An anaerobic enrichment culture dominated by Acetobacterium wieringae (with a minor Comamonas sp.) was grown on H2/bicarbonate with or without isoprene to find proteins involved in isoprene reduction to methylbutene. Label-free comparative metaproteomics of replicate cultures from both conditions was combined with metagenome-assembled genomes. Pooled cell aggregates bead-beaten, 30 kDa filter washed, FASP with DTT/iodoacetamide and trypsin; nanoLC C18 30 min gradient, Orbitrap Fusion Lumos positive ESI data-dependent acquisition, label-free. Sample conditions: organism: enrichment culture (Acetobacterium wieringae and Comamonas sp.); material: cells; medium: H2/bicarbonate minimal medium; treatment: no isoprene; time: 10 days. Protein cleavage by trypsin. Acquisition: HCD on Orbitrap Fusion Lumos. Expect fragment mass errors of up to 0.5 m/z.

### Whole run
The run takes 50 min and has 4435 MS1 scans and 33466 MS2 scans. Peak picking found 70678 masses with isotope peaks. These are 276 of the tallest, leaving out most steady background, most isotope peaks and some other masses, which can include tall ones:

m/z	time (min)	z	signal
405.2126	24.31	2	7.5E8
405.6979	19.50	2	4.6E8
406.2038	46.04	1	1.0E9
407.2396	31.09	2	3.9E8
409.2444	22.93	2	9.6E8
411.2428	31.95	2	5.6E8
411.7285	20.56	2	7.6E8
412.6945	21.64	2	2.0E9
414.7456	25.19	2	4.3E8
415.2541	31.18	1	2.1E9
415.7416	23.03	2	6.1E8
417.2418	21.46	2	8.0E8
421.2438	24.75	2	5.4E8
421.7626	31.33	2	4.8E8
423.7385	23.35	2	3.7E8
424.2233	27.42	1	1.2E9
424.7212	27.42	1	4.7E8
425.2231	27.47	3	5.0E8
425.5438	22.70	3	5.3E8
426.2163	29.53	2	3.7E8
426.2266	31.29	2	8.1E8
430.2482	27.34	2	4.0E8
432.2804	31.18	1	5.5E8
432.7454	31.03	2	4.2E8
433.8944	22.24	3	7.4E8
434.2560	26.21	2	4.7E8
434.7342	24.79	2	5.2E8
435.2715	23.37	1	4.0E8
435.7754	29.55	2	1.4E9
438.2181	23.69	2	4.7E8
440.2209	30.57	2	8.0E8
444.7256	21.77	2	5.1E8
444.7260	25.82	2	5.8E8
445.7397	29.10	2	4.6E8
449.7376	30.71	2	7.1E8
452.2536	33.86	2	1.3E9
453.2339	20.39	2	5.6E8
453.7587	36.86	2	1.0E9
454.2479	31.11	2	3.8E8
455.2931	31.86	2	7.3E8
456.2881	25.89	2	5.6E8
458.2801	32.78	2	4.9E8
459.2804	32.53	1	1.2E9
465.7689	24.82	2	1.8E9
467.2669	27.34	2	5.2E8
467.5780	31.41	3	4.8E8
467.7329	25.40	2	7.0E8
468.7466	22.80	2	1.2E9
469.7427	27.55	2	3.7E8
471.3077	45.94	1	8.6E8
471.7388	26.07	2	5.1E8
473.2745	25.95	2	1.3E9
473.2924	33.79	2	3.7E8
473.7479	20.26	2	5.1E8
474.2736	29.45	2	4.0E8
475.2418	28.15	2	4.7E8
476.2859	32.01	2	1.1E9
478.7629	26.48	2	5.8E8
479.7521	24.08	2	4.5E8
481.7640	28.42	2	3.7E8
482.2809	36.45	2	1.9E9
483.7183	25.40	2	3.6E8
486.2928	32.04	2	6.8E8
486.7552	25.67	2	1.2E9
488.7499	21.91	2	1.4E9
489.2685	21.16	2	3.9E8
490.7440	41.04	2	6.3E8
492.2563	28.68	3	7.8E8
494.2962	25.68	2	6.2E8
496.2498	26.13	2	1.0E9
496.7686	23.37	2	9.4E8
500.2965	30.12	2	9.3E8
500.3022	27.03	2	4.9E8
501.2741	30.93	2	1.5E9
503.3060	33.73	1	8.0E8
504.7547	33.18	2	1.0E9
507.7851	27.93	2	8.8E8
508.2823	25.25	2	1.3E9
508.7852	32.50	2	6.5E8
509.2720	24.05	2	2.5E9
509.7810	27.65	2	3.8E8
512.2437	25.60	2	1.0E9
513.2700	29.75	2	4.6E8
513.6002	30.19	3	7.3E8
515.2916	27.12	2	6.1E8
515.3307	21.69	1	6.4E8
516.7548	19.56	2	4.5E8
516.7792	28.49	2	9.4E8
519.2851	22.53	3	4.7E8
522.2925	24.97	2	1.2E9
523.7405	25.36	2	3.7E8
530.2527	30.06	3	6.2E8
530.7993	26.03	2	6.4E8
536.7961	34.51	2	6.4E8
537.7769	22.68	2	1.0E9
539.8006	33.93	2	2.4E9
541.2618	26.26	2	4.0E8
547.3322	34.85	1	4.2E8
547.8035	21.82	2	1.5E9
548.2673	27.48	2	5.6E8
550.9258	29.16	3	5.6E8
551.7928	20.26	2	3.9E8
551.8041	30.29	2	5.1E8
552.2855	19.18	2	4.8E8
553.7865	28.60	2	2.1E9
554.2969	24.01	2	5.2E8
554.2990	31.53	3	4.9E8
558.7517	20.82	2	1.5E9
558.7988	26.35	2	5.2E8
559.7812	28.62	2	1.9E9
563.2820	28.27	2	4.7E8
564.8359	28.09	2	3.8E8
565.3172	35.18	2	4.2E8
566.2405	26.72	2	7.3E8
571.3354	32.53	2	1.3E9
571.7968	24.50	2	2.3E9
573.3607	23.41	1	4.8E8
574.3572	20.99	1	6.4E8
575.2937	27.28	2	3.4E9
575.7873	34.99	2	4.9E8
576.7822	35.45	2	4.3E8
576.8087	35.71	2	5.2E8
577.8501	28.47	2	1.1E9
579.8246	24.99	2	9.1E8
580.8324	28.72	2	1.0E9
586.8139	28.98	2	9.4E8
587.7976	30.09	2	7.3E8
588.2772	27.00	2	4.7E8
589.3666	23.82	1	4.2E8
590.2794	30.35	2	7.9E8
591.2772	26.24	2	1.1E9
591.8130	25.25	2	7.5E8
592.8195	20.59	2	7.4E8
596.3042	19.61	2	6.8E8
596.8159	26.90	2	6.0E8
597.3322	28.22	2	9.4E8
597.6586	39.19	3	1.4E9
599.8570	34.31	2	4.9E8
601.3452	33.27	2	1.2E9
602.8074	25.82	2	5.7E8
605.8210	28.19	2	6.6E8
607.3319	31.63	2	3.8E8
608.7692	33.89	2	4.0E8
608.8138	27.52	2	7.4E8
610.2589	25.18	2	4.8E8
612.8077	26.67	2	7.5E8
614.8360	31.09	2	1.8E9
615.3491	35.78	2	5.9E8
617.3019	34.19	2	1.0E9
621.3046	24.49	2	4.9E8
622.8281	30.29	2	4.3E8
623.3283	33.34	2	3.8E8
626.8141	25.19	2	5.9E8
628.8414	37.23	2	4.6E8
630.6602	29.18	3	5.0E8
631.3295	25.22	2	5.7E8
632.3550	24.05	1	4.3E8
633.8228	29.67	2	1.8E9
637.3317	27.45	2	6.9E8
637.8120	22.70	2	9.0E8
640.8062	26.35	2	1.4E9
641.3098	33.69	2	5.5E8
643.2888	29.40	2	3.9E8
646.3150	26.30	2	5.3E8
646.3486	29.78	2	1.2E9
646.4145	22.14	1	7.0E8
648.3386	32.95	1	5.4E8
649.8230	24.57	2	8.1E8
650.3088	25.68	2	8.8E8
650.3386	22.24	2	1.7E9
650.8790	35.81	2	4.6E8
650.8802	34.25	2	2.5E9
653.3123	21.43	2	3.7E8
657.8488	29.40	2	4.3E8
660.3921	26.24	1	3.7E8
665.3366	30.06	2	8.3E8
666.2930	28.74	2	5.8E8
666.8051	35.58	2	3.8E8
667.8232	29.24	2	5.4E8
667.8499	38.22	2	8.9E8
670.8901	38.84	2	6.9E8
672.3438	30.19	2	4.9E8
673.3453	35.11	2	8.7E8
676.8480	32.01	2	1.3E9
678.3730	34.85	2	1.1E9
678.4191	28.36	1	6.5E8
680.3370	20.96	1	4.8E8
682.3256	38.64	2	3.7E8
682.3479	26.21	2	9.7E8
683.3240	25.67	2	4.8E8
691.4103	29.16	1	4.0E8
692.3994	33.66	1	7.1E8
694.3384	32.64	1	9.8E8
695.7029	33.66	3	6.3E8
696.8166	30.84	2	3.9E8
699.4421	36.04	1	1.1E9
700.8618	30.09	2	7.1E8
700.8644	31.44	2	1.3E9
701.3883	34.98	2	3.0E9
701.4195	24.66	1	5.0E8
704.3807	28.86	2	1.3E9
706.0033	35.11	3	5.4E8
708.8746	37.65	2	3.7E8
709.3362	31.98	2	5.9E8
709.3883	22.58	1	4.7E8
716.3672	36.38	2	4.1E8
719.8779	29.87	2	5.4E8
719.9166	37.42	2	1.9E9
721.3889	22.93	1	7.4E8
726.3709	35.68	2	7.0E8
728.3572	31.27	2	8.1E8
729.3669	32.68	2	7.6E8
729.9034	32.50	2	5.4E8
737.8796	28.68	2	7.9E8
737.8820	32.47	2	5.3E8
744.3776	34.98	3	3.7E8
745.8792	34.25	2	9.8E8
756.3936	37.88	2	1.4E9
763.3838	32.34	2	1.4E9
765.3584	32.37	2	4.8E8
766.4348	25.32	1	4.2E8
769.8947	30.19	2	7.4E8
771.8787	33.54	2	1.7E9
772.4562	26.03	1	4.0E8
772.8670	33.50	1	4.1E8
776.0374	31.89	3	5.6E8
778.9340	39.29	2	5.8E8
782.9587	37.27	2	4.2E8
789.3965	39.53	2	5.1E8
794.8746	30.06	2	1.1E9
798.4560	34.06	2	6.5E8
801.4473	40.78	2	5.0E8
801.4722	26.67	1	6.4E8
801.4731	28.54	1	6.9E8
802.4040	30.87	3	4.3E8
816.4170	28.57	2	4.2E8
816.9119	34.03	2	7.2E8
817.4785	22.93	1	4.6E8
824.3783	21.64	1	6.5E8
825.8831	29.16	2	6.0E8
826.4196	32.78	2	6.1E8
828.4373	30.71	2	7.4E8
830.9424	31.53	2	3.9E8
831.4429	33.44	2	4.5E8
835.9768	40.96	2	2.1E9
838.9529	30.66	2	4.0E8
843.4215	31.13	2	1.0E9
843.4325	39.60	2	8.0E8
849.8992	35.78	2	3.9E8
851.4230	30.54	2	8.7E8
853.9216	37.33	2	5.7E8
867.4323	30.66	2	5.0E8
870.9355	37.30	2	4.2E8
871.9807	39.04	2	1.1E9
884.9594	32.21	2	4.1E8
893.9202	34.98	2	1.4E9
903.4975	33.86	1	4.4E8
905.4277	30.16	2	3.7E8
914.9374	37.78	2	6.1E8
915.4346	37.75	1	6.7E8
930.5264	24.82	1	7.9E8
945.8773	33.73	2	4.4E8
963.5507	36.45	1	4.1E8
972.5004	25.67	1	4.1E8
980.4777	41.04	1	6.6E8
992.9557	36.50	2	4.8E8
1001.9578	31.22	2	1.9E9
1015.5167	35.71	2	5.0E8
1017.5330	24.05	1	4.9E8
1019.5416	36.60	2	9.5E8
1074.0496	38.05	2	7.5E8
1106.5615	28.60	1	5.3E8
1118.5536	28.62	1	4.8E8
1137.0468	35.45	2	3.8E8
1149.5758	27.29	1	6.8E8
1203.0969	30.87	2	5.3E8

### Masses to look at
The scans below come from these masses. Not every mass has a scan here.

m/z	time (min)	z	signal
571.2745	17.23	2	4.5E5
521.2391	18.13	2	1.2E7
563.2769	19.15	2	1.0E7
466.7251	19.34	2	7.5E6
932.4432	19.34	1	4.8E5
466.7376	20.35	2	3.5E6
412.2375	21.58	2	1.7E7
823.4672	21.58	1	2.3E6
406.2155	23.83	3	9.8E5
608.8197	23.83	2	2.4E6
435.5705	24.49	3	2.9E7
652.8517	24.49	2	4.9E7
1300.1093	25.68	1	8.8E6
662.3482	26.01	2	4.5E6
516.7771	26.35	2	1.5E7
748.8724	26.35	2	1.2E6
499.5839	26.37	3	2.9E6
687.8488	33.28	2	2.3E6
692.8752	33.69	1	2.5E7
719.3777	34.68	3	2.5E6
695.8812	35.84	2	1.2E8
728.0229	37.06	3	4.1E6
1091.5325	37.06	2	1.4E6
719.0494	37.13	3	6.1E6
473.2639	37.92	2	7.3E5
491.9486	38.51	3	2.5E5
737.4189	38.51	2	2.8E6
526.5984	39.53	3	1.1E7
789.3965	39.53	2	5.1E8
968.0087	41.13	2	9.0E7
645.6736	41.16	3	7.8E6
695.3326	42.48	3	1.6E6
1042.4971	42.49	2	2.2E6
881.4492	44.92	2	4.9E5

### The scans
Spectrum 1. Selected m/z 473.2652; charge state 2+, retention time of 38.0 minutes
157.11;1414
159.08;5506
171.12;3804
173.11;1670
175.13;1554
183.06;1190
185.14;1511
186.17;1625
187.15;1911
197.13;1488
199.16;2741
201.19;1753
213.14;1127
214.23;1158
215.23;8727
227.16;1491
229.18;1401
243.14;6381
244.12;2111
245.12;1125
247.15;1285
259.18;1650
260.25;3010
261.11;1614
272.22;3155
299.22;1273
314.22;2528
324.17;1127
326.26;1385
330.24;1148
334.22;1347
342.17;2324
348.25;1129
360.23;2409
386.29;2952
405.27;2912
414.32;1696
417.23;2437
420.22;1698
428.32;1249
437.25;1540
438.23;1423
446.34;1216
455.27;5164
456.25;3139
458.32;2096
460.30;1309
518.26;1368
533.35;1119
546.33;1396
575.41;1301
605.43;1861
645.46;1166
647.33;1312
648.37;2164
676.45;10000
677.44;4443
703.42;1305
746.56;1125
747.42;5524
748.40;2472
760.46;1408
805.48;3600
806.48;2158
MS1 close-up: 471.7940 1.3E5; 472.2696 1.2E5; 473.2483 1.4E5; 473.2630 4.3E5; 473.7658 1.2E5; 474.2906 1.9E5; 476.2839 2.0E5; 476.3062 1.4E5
Annotated peaks: no assignments
Peptide call: no peptide assigned

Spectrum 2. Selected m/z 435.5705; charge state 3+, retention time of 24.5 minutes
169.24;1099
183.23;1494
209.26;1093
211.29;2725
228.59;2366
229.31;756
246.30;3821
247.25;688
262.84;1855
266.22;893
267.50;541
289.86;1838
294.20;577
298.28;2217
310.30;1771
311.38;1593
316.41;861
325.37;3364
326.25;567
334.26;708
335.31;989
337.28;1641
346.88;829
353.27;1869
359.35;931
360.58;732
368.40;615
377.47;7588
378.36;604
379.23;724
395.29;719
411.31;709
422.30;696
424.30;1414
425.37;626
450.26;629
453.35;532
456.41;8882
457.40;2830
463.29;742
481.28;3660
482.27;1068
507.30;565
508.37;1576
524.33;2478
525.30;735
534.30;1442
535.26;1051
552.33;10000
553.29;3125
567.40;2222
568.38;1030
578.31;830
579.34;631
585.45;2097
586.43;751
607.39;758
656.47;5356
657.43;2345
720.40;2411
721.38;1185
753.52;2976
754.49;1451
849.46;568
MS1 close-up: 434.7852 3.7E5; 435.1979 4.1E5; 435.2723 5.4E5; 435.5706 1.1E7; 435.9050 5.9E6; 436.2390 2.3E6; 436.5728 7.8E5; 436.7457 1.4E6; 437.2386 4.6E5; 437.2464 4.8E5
Annotated peaks: 246.30 = y2, 359.35 = y3, 456.41 = y4, 585.45 = y5, 656.47 = y6, 753.52 = y7, 377.47 = y7++, 353.27 = b3, 424.30 = b4, 481.28 = b5, 552.33 = b6, 325.37 = b7++, 720.40 = b8, 849.46 = b9, 567.40 = y5-H2O, 368.40 = y7-H2O++, 335.31 = b3-H2O, 463.29 = b5-H2O, 534.30 = b6-H2O, 316.41 = b7-H2O++, 457.40 = y4 M+1, 482.27 = b5 M+1, 553.29 = b6 M+1, 586.43 = y5 M+1, 657.43 = y6 M+1, 721.38 = b8 M+1, 754.49 = y7 M+1
Peptide call: SQHAGAPAEPIVK [99%]

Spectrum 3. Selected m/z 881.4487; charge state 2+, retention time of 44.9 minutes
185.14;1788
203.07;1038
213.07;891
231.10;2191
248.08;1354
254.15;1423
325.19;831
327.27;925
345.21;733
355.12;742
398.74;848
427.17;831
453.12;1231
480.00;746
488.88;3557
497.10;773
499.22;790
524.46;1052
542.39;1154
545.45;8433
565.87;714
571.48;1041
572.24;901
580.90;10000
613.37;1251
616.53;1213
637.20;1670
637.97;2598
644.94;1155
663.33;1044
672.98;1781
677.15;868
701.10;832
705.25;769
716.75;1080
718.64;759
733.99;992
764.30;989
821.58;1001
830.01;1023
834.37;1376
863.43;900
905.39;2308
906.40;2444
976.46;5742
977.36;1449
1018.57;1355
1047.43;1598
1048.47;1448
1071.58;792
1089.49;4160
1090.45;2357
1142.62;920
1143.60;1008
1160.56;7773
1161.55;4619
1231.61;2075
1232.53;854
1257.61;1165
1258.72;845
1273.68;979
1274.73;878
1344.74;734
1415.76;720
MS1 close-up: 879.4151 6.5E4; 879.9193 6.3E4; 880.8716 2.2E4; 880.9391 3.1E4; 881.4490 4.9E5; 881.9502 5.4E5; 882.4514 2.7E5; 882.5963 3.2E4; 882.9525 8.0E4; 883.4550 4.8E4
Annotated peaks: no assignments
Peptide call: unidentified

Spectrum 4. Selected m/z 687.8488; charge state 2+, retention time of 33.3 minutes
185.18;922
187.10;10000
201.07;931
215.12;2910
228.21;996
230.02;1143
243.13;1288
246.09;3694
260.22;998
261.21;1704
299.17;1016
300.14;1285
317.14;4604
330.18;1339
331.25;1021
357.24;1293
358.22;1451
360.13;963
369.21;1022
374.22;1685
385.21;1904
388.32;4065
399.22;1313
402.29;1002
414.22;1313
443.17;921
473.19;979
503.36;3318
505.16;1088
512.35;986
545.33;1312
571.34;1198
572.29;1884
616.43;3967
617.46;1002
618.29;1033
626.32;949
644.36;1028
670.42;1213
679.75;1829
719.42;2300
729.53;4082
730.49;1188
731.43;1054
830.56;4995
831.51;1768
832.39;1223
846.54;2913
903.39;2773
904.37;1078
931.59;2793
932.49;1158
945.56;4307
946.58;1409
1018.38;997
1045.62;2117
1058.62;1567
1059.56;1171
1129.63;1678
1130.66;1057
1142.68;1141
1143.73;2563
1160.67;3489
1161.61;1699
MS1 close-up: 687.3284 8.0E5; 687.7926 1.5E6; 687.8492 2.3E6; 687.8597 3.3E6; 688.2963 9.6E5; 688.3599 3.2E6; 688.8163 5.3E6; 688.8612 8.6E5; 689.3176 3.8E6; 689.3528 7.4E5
Annotated peaks: 261.21 = y2, 374.22 = y3, 731.43 = y6, 846.54 = y7, 945.56 = y8, 1058.62 = y9, 1129.63 = y10, 246.09 = b2, 317.14 = b3, 644.36 = b6, 243.13 = y2-H2O, 299.17 = b3-H2O, 300.14 = b3-NH3, 512.35 = b5-NH3, 626.32 = b6-H2O, 402.29 = a4, 357.24 = y3-NH3 or y6-H2O++, 946.58 = y8 M+1, 1059.56 = y9 M+1, 1130.66 = y10 M+1
Peptide call: MNALVDEDIINK [99%]

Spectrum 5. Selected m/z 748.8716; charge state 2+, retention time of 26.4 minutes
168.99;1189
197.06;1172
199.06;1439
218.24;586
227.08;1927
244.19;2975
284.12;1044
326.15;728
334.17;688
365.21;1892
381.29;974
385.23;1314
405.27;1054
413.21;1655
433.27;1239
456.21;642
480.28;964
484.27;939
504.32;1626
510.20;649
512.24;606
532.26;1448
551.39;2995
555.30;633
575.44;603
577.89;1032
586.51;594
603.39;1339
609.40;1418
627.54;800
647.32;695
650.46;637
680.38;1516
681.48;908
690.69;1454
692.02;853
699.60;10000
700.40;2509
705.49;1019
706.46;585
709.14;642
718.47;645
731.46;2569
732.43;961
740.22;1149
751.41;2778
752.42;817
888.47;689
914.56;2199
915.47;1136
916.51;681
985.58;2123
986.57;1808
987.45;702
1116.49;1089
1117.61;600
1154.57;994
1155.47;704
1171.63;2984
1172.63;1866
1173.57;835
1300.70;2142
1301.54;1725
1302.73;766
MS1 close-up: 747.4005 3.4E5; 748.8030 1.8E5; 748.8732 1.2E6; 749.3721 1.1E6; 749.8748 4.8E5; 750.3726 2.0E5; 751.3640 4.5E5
Annotated peaks: 244.19 = y2, 381.29 = y3, 510.20 = y4, 609.40 = y5, 680.38 = y6, 751.41 = y7, 914.56 = y8, 985.58 = y9, 1171.63 = y11, 586.51 = y11++, 1300.70 = y12, 699.60 = y13++, 197.06 = b2, 326.15 = b3, 512.24 = b5, 888.47 = b9, 1116.49 = b11, 627.54 = b12++, 1154.57 = y11-NH3, 365.21 = b4-H2O, 484.27 = a5, 555.30 = a6, 718.47 = a7, 740.22 = precursor-H2O++, 752.42 = y7 M+1, 915.47 = y8 M+1, 1117.61 = b11 M+1, 1155.47 = y11-NH3 M+1, 1172.63 = y11 M+1, 1301.54 = y12 M+1
Peptide call: VPEGEAYAAVEHPK [99%]

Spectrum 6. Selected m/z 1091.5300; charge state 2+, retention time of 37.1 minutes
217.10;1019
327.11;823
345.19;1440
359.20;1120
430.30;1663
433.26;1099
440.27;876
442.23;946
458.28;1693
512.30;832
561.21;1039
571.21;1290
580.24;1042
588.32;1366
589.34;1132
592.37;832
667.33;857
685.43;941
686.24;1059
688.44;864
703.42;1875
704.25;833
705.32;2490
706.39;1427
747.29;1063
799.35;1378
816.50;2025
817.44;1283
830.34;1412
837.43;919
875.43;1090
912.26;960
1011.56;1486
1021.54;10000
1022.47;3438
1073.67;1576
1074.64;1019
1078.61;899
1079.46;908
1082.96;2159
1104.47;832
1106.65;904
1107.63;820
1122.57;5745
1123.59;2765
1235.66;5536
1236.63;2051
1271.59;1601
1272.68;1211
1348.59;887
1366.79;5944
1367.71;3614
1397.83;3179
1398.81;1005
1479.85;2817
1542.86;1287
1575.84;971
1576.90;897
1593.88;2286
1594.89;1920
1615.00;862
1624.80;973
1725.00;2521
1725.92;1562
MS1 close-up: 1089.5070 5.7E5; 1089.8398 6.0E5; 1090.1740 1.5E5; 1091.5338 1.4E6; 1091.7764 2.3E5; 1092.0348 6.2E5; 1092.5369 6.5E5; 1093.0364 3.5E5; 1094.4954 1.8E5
Annotated peaks: 592.37 = y5, 706.39 = y6, 837.43 = y7, 1021.54 = y9, 1122.57 = y10, 1235.66 = y11, 1366.79 = y12, 1479.85 = y13, 1593.88 = y14, 1725.00 = y15, 217.10 = b2, 345.19 = b4, 458.28 = b5, 589.34 = b6, 703.42 = b7, 816.50 = b8, 688.44 = y6-H2O, 1575.84 = y14-H2O, 327.11 = b4-H2O, 440.27 = b5-H2O, 685.43 = b7-H2O, 799.35 = b8-NH3, 430.30 = a5, 704.25 = b7 M+1, 817.44 = b8 M+1, 1022.47 = y9 M+1, 1123.59 = y10 M+1, 1236.63 = y11 M+1, 1367.71 = y12 M+1, 1576.90 = y14-H2O M+1, 1594.89 = y14 M+1, 1725.92 = y15 M+1
Peptide call: SEAGLMNLMLTPSMNTSEKK [99%]

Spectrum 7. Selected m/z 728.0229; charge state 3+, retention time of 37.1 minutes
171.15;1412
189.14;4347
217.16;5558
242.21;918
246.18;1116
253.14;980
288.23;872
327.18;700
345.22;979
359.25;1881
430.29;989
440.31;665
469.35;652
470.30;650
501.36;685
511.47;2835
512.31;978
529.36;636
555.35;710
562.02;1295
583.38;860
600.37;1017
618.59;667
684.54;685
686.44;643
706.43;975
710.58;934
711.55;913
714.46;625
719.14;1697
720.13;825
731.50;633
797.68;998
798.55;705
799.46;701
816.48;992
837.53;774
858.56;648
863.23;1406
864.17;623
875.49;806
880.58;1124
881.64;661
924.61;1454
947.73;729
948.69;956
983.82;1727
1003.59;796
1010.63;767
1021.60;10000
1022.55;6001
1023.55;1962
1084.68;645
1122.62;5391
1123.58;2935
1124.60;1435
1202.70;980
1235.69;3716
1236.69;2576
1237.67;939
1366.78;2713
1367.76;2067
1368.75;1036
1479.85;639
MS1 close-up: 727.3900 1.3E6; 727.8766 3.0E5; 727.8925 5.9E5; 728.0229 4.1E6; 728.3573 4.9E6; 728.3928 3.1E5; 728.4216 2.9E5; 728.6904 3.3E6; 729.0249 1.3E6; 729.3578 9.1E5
Same neutral mass as scan 6, at another charge and at about the same time. The peaks in common include that scan's b8, y6, y7, y9, y10, y11, y12 and y13.
Annotated peaks: 246.18 = y4++, 706.43 = y6, 837.53 = y7, 924.61 = y8, 1021.60 = y9, 511.47 = y9++, 1122.62 = y10, 562.02 = y10++, 1235.69 = y11, 618.59 = y11++, 1366.78 = y12, 1479.85 = y13, 797.68 = y14++, 863.23 = y15++, 983.82 = y18++, 217.16 = b2, 288.23 = b3, 345.22 = b4, 816.48 = b8, 1003.59 = y9-H2O, 731.50 = y13-H2O++, 327.18 = b4-H2O, 440.31 = b5-H2O, 686.44 = b7-NH3, 189.14 = a2, 430.29 = a5, 1022.55 = y9 M+1, 1123.58 = y10 M+1, 1236.69 = y11 M+1, 1367.76 = y12 M+1
Peptide call: SEAGLMNLMLTPSMNTSEKK [99%]

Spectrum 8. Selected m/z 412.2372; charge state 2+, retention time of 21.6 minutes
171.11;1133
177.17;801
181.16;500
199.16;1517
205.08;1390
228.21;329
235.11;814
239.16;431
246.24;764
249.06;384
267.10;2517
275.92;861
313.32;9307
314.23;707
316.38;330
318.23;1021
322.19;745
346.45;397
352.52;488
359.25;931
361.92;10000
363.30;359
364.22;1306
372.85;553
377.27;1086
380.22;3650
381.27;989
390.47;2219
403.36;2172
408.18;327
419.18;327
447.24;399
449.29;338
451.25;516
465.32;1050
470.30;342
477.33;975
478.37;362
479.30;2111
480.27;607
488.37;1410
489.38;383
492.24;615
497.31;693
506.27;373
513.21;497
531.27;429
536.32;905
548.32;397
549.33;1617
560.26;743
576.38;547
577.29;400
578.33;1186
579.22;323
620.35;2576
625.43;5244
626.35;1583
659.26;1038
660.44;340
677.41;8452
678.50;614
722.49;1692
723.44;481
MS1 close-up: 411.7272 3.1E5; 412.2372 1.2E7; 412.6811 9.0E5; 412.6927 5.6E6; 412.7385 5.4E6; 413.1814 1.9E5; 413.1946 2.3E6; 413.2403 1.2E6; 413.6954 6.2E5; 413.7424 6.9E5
Annotated peaks: 246.24 = y2, 359.25 = y3, 488.37 = y4, 625.43 = y5, 313.32 = y5++, 722.49 = y6, 361.92 = y6++, 199.16 = b2, 465.32 = b4, 578.33 = b5, 677.41 = b6, 228.21 = y2-H2O, 470.30 = y4-H2O, 181.16 = b2-H2O, 318.23 = b3-H2O, 447.24 = b4-H2O, 560.26 = b5-H2O, 171.11 = a2, 403.36 = precursor-H2O++, 489.38 = y4 M+1, 579.22 = b5 M+1, 626.35 = y5 M+1, 678.50 = b6 M+1, 723.44 = y6 M+1
Peptide call: TPHEIVK [99%]

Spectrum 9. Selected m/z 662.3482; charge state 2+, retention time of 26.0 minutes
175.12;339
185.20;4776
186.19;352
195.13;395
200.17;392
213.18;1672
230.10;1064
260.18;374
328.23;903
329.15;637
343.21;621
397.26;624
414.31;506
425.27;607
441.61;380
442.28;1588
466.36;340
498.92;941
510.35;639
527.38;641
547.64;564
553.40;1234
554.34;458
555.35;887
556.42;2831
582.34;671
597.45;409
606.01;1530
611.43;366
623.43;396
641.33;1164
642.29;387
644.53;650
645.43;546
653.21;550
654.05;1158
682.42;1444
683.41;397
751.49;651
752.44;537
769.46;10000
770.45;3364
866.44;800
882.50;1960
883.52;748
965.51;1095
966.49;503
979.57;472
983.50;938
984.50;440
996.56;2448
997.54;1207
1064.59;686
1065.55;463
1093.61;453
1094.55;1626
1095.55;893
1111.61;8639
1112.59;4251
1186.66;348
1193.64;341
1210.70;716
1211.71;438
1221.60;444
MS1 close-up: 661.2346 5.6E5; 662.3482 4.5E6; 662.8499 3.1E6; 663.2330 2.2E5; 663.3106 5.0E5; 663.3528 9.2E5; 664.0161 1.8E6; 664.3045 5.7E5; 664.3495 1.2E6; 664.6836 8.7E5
Annotated peaks: 466.36 = y3, 553.40 = y4, 682.42 = y5, 769.46 = y6, 882.50 = y7, 996.56 = y8, 498.92 = y8++, 1111.61 = y9, 556.42 = y9++, 1210.70 = y10, 606.01 = y10++, 213.18 = b2, 328.23 = b3, 442.28 = b4, 555.35 = b5, 751.49 = y6-H2O, 979.57 = y8-NH3, 1093.61 = y9-H2O, 1094.55 = y9-NH3, 1193.64 = y10-NH3, 195.13 = b2-H2O, 425.27 = b4-NH3, 185.20 = a2, 414.31 = a4, 527.38 = a5, 554.34 = y4 M+1, 683.41 = y5 M+1, 770.45 = y6 M+1, 883.52 = y7 M+1, 997.54 = y8 M+1, 1095.55 = y9-NH3 M+1, 1112.59 = y9 M+1, 1211.71 = y10 M+1
Peptide call: LVDNISESYRK [99%]

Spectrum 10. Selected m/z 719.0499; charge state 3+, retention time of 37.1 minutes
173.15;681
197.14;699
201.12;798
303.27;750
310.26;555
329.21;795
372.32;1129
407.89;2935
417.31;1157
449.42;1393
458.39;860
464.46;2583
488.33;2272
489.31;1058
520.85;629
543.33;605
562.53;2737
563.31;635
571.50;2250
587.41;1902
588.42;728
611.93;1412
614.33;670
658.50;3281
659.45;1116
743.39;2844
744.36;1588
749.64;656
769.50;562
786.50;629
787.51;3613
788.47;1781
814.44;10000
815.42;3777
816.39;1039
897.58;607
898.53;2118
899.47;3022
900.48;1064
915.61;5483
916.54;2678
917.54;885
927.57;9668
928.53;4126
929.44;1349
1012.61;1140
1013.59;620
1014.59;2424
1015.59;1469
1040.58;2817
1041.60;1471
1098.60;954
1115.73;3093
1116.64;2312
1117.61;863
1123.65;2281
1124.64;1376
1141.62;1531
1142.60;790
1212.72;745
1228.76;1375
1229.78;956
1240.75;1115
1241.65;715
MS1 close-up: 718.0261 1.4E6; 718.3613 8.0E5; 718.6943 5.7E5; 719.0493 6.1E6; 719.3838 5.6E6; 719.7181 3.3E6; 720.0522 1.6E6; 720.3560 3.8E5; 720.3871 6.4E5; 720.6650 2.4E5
Annotated peaks: 303.27 = y3, 417.31 = y4, 488.33 = y5, 587.41 = y6, 658.50 = y7, 787.51 = y8, 915.61 = y9, 458.39 = y9++, 1014.59 = y10, 1115.73 = y11, 1228.76 = y12, 543.33 = b5, 614.33 = b6, 743.39 = b7, 372.32 = b7++, 814.44 = b8, 407.89 = b8++, 464.46 = b9++, 1040.58 = b10, 520.85 = b10++, 1141.62 = b11, 571.50 = b11++, 1240.75 = b12, 749.64 = b14++, 769.50 = y8-H2O, 897.58 = y9-H2O, 898.53 = y9-NH3, 1098.60 = y11-NH3, 1123.65 = b11-H2O, 562.53 = b11-H2O++, 611.93 = b12-H2O++, 329.21 = a3, 786.50 = a8, 588.42 = y6 M+1, 659.45 = y7 M+1, 744.36 = b7 M+1, 788.47 = y8 M+1, 815.42 = b8 M+1, 916.54 = y9 M+1, 1015.59 = y10 M+1, 1041.60 = b10 M+1, 1116.64 = y11 M+1, 1124.64 = b11-H2O M+1, 1142.60 = b11 M+1, 1229.78 = y12 M+1, 1241.65 = b12 M+1
Peptide call: RAEGEAEAIITVQEAVANGVK [99%]

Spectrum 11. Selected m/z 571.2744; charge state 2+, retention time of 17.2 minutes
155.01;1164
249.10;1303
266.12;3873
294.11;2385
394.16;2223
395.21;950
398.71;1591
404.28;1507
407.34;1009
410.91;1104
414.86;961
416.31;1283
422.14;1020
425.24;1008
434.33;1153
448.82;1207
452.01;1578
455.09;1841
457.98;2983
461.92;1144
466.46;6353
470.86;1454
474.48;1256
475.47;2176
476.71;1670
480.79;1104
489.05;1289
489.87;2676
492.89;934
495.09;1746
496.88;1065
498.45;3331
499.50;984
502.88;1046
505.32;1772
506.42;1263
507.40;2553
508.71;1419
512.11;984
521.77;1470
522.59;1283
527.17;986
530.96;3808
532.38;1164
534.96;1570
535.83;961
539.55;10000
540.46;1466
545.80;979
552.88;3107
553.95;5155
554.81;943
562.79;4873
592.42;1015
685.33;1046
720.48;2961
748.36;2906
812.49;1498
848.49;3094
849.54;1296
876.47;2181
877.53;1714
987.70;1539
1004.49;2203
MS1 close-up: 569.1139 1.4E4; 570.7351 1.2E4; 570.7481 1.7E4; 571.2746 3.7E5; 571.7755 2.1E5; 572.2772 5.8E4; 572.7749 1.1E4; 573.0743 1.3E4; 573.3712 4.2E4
Annotated peaks: 294.11 = y2, 422.14 = y3, 748.36 = y6, 876.47 = y7, 1004.49 = y8, 502.88 = y8++, 266.12 = b2, 394.16 = b3, 592.42 = b5, 720.48 = b6, 848.49 = b7, 498.45 = b8++, 249.10 = b2-NH3, 849.54 = b7 M+1
Peptide call: HQKPTQQM[Oxidation]Q [99%]

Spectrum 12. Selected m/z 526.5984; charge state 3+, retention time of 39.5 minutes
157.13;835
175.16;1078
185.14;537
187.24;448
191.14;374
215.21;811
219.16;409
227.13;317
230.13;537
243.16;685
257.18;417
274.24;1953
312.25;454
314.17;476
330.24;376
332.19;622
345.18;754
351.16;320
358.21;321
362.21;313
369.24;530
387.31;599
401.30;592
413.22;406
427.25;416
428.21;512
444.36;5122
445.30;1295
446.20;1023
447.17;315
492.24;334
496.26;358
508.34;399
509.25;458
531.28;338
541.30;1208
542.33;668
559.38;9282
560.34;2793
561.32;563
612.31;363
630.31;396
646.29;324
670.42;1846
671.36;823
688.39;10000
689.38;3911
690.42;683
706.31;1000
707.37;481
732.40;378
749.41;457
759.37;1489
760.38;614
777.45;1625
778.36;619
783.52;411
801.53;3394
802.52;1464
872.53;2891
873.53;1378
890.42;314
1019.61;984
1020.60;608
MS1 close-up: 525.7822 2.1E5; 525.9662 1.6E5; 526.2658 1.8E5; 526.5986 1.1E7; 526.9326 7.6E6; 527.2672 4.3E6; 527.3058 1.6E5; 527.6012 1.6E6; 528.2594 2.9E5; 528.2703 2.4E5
Annotated peaks: 175.16 = y1, 274.24 = y2, 387.31 = y3, 444.36 = y4, 559.38 = y5, 688.39 = y6, 801.53 = y7, 401.30 = y7++, 872.53 = y8, 732.40 = y13++, 230.13 = b3, 345.18 = b4, 706.31 = b7, 777.45 = b8, 890.42 = b9, 157.13 = y1-H2O, 257.18 = y2-NH3, 670.42 = y6-H2O, 783.52 = y7-H2O, 541.30 = b6-H2O, 759.37 = b8-H2O, 531.28 = a6, 1019.61 = y9 or b10, 445.30 = y4 M+1, 560.34 = y5 M+1, 689.38 = y6 M+1, 707.37 = b7 M+1, 760.38 = b8-H2O M+1, 778.36 = b8 M+1, 802.52 = y7 M+1, 873.53 = y8 M+1
Peptide call: GGDDTLFALEDGIVR [99%]

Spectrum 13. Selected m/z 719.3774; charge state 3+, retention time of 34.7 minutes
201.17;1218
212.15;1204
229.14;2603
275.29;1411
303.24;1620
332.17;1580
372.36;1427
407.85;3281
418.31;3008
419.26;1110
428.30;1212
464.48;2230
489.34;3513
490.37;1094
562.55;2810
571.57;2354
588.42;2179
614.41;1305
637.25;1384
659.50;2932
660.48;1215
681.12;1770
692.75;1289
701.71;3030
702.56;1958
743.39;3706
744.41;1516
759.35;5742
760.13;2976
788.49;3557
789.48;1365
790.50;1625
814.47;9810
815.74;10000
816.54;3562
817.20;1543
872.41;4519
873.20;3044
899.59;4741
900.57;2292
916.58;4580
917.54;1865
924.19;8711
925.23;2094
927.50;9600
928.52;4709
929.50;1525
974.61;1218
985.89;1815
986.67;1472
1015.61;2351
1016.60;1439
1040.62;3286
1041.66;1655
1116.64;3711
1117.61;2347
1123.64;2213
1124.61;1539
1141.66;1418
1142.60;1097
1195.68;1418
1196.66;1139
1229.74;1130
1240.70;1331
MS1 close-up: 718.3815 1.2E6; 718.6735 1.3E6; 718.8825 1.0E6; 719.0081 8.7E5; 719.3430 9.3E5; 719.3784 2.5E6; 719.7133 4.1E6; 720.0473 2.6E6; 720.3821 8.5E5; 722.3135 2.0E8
Relative to scan 10, this peptide measures about 0.98 Da heavier. Recurring here: that scan's b8, b8++, b9++, b10, b11, b11++, b12 and y3.
Annotated peaks: 303.24 = y3, 418.31 = y4, 489.34 = y5, 588.42 = y6, 659.50 = y7, 788.49 = y8, 916.58 = y9, 1015.61 = y10, 1116.64 = y11, 1229.74 = y12, 872.41 = y17++, 614.41 = b6, 743.39 = b7, 372.36 = b7++, 814.47 = b8, 407.85 = b8++, 464.48 = b9++, 1040.62 = b10, 1141.66 = b11, 571.57 = b11++, 1240.70 = b12, 1123.64 = b11-H2O, 562.55 = b11-H2O++, 927.50 = b9 or b18++, 419.26 = y4 M+1, 490.37 = y5 M+1, 660.48 = y7 M+1, 744.41 = b7 M+1, 789.48 = y8 M+1, 917.54 = y9 M+1, 1016.60 = y10 M+1, 1041.66 = b10 M+1, 1117.61 = y11 M+1, 1124.61 = b11-H2O M+1, 1142.60 = b11 M+1
Peptide call: RAEGEAEAIITVQEAVAN[Deamidated]GVK [98%]

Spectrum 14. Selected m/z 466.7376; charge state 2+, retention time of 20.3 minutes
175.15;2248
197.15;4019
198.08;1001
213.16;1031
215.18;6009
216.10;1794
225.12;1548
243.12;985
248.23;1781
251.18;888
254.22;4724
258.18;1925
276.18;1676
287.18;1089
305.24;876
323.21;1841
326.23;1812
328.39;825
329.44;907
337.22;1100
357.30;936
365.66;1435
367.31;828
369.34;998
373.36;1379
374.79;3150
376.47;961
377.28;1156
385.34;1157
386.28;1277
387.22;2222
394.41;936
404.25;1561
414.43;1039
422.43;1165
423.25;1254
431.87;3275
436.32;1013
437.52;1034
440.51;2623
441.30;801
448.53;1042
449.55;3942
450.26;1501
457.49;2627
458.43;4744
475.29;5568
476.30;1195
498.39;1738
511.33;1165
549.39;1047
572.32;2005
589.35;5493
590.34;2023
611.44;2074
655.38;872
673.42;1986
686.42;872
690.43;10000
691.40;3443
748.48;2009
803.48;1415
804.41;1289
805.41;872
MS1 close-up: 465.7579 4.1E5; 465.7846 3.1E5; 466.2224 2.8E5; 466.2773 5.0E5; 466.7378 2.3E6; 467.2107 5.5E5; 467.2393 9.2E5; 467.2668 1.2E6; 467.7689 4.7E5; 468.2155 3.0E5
Annotated peaks: 276.18 = y2, 404.25 = y3, 475.29 = y4, 589.35 = y5, 690.43 = y6, 803.48 = y7, 243.12 = b2, 386.28 = y3-H2O, 225.12 = b2-H2O, 326.23 = b3-H2O, 511.33 = b5-H2O, 215.18 = a2, 476.30 = y4 M+1, 590.34 = y5 M+1, 691.40 = y6 M+1
Peptide call: ELTNAQEK [98%]

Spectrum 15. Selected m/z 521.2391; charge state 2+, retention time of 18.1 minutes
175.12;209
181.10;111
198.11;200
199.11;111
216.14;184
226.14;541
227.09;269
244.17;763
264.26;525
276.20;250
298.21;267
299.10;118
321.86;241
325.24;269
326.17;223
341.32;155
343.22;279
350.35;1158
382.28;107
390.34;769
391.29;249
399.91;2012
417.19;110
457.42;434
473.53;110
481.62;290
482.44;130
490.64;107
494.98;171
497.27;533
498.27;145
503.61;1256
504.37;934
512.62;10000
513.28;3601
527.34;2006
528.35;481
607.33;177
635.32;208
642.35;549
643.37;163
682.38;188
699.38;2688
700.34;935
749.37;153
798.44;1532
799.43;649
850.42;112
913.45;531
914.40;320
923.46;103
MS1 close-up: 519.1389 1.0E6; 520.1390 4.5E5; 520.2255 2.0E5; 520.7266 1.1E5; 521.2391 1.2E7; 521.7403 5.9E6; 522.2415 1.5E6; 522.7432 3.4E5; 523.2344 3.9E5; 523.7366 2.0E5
Annotated peaks: 175.12 = y1, 276.20 = y2, 390.34 = y3, 527.34 = y4, 264.26 = y4++, 642.35 = y5, 321.86 = y5++, 699.38 = y6, 350.35 = y6++, 798.44 = y7, 399.91 = y7++, 913.45 = y8, 457.42 = y8++, 244.17 = b2, 343.22 = b3, 226.14 = b2-H2O, 325.24 = b3-H2O, 497.27 = b5-H2O, 635.32 = b6-NH3, 512.62 = precursor-H2O++, 391.29 = y3 M+1, 528.35 = y4 M+1, 643.37 = y5 M+1, 700.34 = y6 M+1, 799.43 = y7 M+1, 914.40 = y8 M+1
Peptide call: QDVGDHNTR [99%]

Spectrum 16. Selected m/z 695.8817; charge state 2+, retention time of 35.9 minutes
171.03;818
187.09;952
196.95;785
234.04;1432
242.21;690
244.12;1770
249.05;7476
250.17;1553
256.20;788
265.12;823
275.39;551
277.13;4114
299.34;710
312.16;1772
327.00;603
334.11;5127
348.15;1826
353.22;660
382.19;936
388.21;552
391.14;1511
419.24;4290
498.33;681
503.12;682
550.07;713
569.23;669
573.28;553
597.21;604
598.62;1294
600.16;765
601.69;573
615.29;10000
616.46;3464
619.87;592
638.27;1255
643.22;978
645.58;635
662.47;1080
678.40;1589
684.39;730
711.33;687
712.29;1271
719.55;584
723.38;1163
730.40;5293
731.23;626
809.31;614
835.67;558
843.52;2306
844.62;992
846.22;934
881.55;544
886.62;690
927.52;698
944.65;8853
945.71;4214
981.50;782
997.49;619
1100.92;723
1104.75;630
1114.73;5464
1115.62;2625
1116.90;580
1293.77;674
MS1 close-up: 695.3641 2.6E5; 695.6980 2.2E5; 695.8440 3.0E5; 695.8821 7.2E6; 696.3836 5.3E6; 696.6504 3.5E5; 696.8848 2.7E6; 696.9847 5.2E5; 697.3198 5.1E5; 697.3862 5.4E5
Annotated peaks: 234.04 = y2, 348.15 = y3, 419.24 = y4, 615.29 = y6, 730.40 = y7, 843.52 = y8, 944.65 = y9, 1114.73 = y11, 277.13 = b2, 334.11 = b3, 597.21 = y6-H2O, 712.29 = y7-H2O, 927.52 = y9-NH3, 643.22 = b6-H2O, 249.05 = a2, 616.46 = y6 M+1, 731.23 = y7 M+1, 844.62 = y8 M+1, 945.71 = y9 M+1, 1115.62 = y11 M+1
Peptide call: YLGITIDPVANSK [99%]

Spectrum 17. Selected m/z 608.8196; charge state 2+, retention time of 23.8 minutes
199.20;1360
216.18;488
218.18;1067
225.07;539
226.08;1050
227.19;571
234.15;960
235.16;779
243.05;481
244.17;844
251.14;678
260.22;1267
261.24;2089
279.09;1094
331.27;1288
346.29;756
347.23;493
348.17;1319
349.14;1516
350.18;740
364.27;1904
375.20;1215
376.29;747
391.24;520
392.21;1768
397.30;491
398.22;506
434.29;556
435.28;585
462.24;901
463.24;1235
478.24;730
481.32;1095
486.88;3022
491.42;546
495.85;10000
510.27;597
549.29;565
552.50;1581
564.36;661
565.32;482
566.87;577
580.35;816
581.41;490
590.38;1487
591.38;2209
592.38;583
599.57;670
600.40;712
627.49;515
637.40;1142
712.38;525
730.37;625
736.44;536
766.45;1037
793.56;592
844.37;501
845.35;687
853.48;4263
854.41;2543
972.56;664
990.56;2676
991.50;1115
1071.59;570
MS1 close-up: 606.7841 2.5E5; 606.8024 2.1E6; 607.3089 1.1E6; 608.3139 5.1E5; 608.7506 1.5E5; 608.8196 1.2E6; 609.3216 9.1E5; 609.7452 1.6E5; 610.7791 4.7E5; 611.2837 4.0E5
Annotated peaks: 261.24 = y2, 481.32 = y4, 766.45 = y7, 853.48 = y8, 990.56 = y9, 495.85 = y9++, 552.50 = y10++, 227.19 = b2, 364.27 = b3, 736.44 = b7, 793.56 = b8, 244.17 = y2-NH3, 463.24 = y4-H2O, 972.56 = y9-H2O, 486.88 = y9-H2O++, 346.29 = b3-H2O, 199.20 = a2, 580.35 = y5 or b5, 637.40 = y6 or b6, 854.41 = y8 M+1, 991.50 = y9 M+1
Peptide call: LIHSEGVGYNK [99%]

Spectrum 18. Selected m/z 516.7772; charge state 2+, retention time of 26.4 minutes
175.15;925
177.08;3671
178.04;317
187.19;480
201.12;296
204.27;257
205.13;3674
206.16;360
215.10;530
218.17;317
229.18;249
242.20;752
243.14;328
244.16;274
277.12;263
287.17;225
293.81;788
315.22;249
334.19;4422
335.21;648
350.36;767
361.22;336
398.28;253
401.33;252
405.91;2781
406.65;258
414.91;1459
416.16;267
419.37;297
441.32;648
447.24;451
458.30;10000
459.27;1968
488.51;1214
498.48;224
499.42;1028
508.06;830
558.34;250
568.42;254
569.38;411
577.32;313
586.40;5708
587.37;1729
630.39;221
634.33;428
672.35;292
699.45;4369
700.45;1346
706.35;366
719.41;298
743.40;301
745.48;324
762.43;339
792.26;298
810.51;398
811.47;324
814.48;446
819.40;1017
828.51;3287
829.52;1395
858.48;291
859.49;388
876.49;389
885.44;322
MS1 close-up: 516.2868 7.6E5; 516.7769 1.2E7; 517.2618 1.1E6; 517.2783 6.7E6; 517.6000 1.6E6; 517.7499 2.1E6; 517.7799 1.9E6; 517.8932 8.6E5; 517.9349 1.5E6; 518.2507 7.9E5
Annotated peaks: 175.15 = y1, 361.22 = y3, 458.30 = y4, 586.40 = y5, 699.45 = y6, 828.51 = y7, 414.91 = y7++, 488.51 = y8++, 205.13 = b2, 334.19 = b3, 447.24 = b4, 672.35 = b6, 858.48 = b8, 287.17 = y2-NH3, 441.32 = y4-NH3, 568.42 = y5-H2O, 569.38 = y5-NH3, 810.51 = y7-H2O, 405.91 = y7-H2O++, 187.19 = b2-H2O, 558.34 = b5-NH3, 177.08 = a2, 508.06 = precursor-H2O++, 459.27 = y4 M+1, 587.37 = y5 M+1, 700.45 = y6 M+1, 829.52 = y7 M+1
Peptide call: GFEIKPGER [99%]

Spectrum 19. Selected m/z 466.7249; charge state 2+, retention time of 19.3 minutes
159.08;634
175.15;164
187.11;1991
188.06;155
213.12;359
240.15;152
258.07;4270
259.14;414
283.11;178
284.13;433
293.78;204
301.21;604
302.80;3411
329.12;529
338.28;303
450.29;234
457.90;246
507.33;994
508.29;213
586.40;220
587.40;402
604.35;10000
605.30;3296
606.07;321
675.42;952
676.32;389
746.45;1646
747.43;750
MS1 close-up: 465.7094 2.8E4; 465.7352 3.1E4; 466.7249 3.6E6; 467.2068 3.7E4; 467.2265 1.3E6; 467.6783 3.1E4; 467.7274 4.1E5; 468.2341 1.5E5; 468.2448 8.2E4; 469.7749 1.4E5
Annotated peaks: 175.15 = y1, 604.35 = y5, 302.80 = y5++, 675.42 = y6, 338.28 = y6++, 746.45 = y7, 187.11 = b2, 258.07 = b3, 587.40 = y5-NH3, 240.15 = b3-H2O, 159.08 = a2, 301.21 = a4, 457.90 = precursor-H2O++, 605.30 = y5 M+1, 676.32 = y6 M+1, 747.43 = y7 M+1
Peptide call: ADAAEQTAR [99%]

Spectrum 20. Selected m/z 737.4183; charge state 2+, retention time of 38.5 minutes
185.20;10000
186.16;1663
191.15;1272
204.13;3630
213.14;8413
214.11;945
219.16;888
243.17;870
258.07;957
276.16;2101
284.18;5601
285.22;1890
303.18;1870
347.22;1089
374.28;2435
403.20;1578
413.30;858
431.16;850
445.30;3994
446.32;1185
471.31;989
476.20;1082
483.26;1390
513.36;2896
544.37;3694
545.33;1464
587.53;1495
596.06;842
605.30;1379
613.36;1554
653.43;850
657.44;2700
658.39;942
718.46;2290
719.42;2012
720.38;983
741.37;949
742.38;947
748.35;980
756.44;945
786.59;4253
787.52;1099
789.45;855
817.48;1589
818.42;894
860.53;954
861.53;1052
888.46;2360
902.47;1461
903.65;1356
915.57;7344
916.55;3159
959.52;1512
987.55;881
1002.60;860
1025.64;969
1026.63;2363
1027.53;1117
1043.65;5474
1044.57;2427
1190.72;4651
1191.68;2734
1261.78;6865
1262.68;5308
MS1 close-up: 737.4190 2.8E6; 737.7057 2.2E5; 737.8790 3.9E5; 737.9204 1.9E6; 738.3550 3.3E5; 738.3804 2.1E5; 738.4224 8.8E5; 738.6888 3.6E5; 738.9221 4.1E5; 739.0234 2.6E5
Annotated peaks: 204.13 = y2, 303.18 = y3, 374.28 = y4, 445.30 = y5, 544.37 = y6, 657.44 = y7, 786.59 = y8, 915.57 = y9, 1043.65 = y10, 1190.72 = y11, 596.06 = y11++, 1261.78 = y12, 213.14 = b2, 284.18 = b3, 431.16 = b4, 817.48 = b7, 413.30 = b4-H2O, 185.20 = a2, 403.20 = a4, 789.45 = a7, 902.47 = a8, 446.32 = y5 M+1, 545.33 = y6 M+1, 658.39 = y7 M+1, 787.52 = y8 M+1, 818.42 = b7 M+1, 916.55 = y9 M+1, 1044.57 = y10 M+1, 1191.68 = y11 M+1, 1262.68 = y12 M+1
Peptide call: IVAFQEEIVAAVGK [99%]

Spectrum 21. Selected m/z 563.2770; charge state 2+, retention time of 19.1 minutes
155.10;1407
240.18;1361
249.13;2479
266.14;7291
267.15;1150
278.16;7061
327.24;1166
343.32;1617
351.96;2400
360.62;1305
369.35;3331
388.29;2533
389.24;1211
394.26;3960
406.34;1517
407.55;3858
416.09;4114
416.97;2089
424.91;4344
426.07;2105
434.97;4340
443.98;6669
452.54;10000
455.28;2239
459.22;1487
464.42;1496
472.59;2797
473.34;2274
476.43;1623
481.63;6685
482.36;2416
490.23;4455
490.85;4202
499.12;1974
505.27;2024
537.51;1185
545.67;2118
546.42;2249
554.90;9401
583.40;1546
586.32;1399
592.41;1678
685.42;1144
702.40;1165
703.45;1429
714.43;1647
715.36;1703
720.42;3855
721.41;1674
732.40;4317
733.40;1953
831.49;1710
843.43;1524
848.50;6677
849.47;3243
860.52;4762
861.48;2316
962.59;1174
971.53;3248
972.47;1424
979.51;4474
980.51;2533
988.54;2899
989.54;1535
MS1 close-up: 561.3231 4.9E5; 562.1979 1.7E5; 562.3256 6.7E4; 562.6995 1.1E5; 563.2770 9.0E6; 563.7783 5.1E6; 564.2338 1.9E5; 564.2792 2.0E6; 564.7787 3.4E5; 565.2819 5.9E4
Compared with scan 11, the neutral mass is about 15.99 Da lighter. The peaks in common include scan 11's b2, b3, b5, b6 and b7. Shifted by that mass: that scan's y2 to 278.16, y3 to 406.34, y6 to 732.40, y7 to 860.52, y8 to 988.54.
Annotated peaks: 278.16 = y2, 406.34 = y3, 732.40 = y6, 860.52 = y7, 988.54 = y8, 266.14 = b2, 394.26 = b3, 592.41 = b5, 720.42 = b6, 848.50 = b7, 424.91 = b7++, 979.51 = b8, 388.29 = y3-H2O, 715.36 = y6-NH3, 843.43 = y7-NH3, 249.13 = b2-NH3, 473.34 = b4-H2O, 702.40 = b6-H2O, 703.45 = b6-NH3, 831.49 = b7-NH3, 962.59 = b8-NH3, 721.41 = b6 M+1, 733.40 = y6 M+1, 849.47 = b7 M+1, 861.48 = y7 M+1, 980.51 = b8 M+1, 989.54 = y8 M+1
Peptide call: HQKPTQQMQ [99%]

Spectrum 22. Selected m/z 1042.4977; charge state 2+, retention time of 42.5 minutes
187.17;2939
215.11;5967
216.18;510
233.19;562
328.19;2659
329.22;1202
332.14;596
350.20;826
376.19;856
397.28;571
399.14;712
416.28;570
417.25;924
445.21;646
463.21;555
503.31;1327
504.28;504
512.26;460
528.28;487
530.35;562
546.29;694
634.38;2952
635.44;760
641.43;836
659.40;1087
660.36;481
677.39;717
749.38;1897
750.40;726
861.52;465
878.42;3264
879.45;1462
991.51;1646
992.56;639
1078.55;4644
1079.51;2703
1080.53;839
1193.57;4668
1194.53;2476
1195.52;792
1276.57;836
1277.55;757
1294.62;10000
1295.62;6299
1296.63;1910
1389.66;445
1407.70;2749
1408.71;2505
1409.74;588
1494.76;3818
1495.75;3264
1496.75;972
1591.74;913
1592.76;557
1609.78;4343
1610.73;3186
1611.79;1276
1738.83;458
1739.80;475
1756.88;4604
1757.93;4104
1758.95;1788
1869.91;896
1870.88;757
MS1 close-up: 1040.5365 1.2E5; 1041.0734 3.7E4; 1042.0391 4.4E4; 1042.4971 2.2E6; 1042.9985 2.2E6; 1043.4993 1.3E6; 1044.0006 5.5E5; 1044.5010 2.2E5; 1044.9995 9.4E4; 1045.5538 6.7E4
Annotated peaks: 329.22 = y3, 416.28 = y4, 503.31 = y5, 634.38 = y6, 749.38 = y7, 878.42 = y8, 991.51 = y9, 1078.55 = y10, 1193.57 = y11, 1294.62 = y12, 1407.70 = y13, 1494.76 = y14, 1609.78 = y15, 1756.88 = y16, 1869.91 = y17, 215.11 = b2, 328.19 = b3, 677.39 = b6, 399.14 = y4-NH3, 861.52 = y8-NH3, 1276.57 = y12-H2O, 1389.66 = y13-H2O, 1591.74 = y15-H2O, 1738.83 = y16-H2O, 659.40 = b6-H2O, 187.17 = a2, 504.28 = y5 M+1, 635.44 = y6 M+1, 750.40 = y7 M+1, 879.45 = y8 M+1, 992.56 = y9 M+1, 1079.51 = y10 M+1, 1194.53 = y11 M+1, 1295.62 = y12 M+1, 1408.71 = y13 M+1, 1495.75 = y14 M+1, 1610.73 = y15 M+1, 1757.93 = y16 M+1, 1870.88 = y17 M+1
Peptide call: TLIFDSLTDSLEDMSSGPR [99%]

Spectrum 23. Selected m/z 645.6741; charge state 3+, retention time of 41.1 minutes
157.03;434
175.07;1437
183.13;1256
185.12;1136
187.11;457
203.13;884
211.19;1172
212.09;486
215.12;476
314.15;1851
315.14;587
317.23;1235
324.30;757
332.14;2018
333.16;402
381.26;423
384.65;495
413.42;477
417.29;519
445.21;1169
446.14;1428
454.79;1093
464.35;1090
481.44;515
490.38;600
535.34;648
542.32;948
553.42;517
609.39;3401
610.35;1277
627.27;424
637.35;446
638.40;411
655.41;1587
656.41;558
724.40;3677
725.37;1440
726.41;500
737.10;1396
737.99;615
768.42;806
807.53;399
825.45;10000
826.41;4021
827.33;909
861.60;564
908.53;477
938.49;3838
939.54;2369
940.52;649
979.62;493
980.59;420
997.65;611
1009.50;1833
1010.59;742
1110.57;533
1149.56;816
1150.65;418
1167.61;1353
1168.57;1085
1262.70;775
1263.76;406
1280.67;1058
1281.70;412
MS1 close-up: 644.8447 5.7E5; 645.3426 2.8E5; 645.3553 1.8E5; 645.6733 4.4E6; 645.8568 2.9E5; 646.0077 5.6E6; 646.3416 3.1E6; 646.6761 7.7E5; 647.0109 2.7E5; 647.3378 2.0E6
Annotated peaks: 175.07 = y1, 317.23 = y3, 446.14 = y4, 609.39 = y5, 724.40 = y6, 938.49 = y8, 1009.50 = y9, 1167.61 = y11, 1280.67 = y12, 203.13 = b2, 332.14 = b3, 445.21 = b4, 542.32 = b5, 655.41 = b6, 768.42 = b7, 997.65 = b10, 157.03 = y1-H2O, 1149.56 = y11-H2O, 1262.70 = y12-H2O, 185.12 = b2-H2O, 314.15 = b3-H2O, 637.35 = b6-H2O, 454.79 = b9-H2O++, 979.62 = b10-H2O, 490.38 = b10-H2O++, 417.29 = a4, 825.45 = b8 or y7, 610.35 = y5 M+1, 656.41 = b6 M+1, 725.37 = y6 M+1, 939.54 = y8 M+1, 1010.59 = y9 M+1, 1150.65 = y11-H2O M+1, 1168.57 = y11 M+1, 1263.76 = y12-H2O M+1, 1281.70 = y12 M+1
Peptide call: TTEIPILGTAITDYEAAR [99%]

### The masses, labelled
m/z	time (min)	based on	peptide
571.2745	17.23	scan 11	HQKPTQQM[Oxidation]Q
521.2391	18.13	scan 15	QDVGDHNTR
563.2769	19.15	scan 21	HQKPTQQMQ
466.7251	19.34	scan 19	ADAAEQTAR
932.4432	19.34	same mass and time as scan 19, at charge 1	ADAAEQTAR
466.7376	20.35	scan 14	ELTNAQEK
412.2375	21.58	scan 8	TPHEIVK
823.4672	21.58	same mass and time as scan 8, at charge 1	TPHEIVK
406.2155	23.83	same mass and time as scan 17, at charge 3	LIHSEGVGYNK
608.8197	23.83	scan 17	LIHSEGVGYNK
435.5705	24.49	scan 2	SQHAGAPAEPIVK
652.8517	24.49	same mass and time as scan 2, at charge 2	SQHAGAPAEPIVK
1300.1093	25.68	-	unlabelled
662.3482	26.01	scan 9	LVDNISESYRK
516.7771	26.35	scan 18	GFEIKPGER
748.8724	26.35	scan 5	VPEGEAYAAVEHPK
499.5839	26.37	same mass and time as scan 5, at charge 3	VPEGEAYAAVEHPK
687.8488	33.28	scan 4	MNALVDEDIINK
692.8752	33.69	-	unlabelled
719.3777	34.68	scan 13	RAEGEAEAIITVQEAVAN[Deamidated]GVK
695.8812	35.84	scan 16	YLGITIDPVANSK
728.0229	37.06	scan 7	SEAGLMNLMLTPSMNTSEKK
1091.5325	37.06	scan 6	SEAGLMNLMLTPSMNTSEKK
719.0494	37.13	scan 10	RAEGEAEAIITVQEAVANGVK
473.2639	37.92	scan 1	unlabelled
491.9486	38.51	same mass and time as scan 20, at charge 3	IVAFQEEIVAAVGK
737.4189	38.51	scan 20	IVAFQEEIVAAVGK
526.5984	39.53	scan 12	GGDDTLFALEDGIVR
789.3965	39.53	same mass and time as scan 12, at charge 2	GGDDTLFALEDGIVR
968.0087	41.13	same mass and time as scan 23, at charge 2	TTEIPILGTAITDYEAAR
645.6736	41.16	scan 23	TTEIPILGTAITDYEAAR
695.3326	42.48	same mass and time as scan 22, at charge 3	TLIFDSLTDSLEDMSSGPR
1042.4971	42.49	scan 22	TLIFDSLTDSLEDMSSGPR
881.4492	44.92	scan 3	unlabelled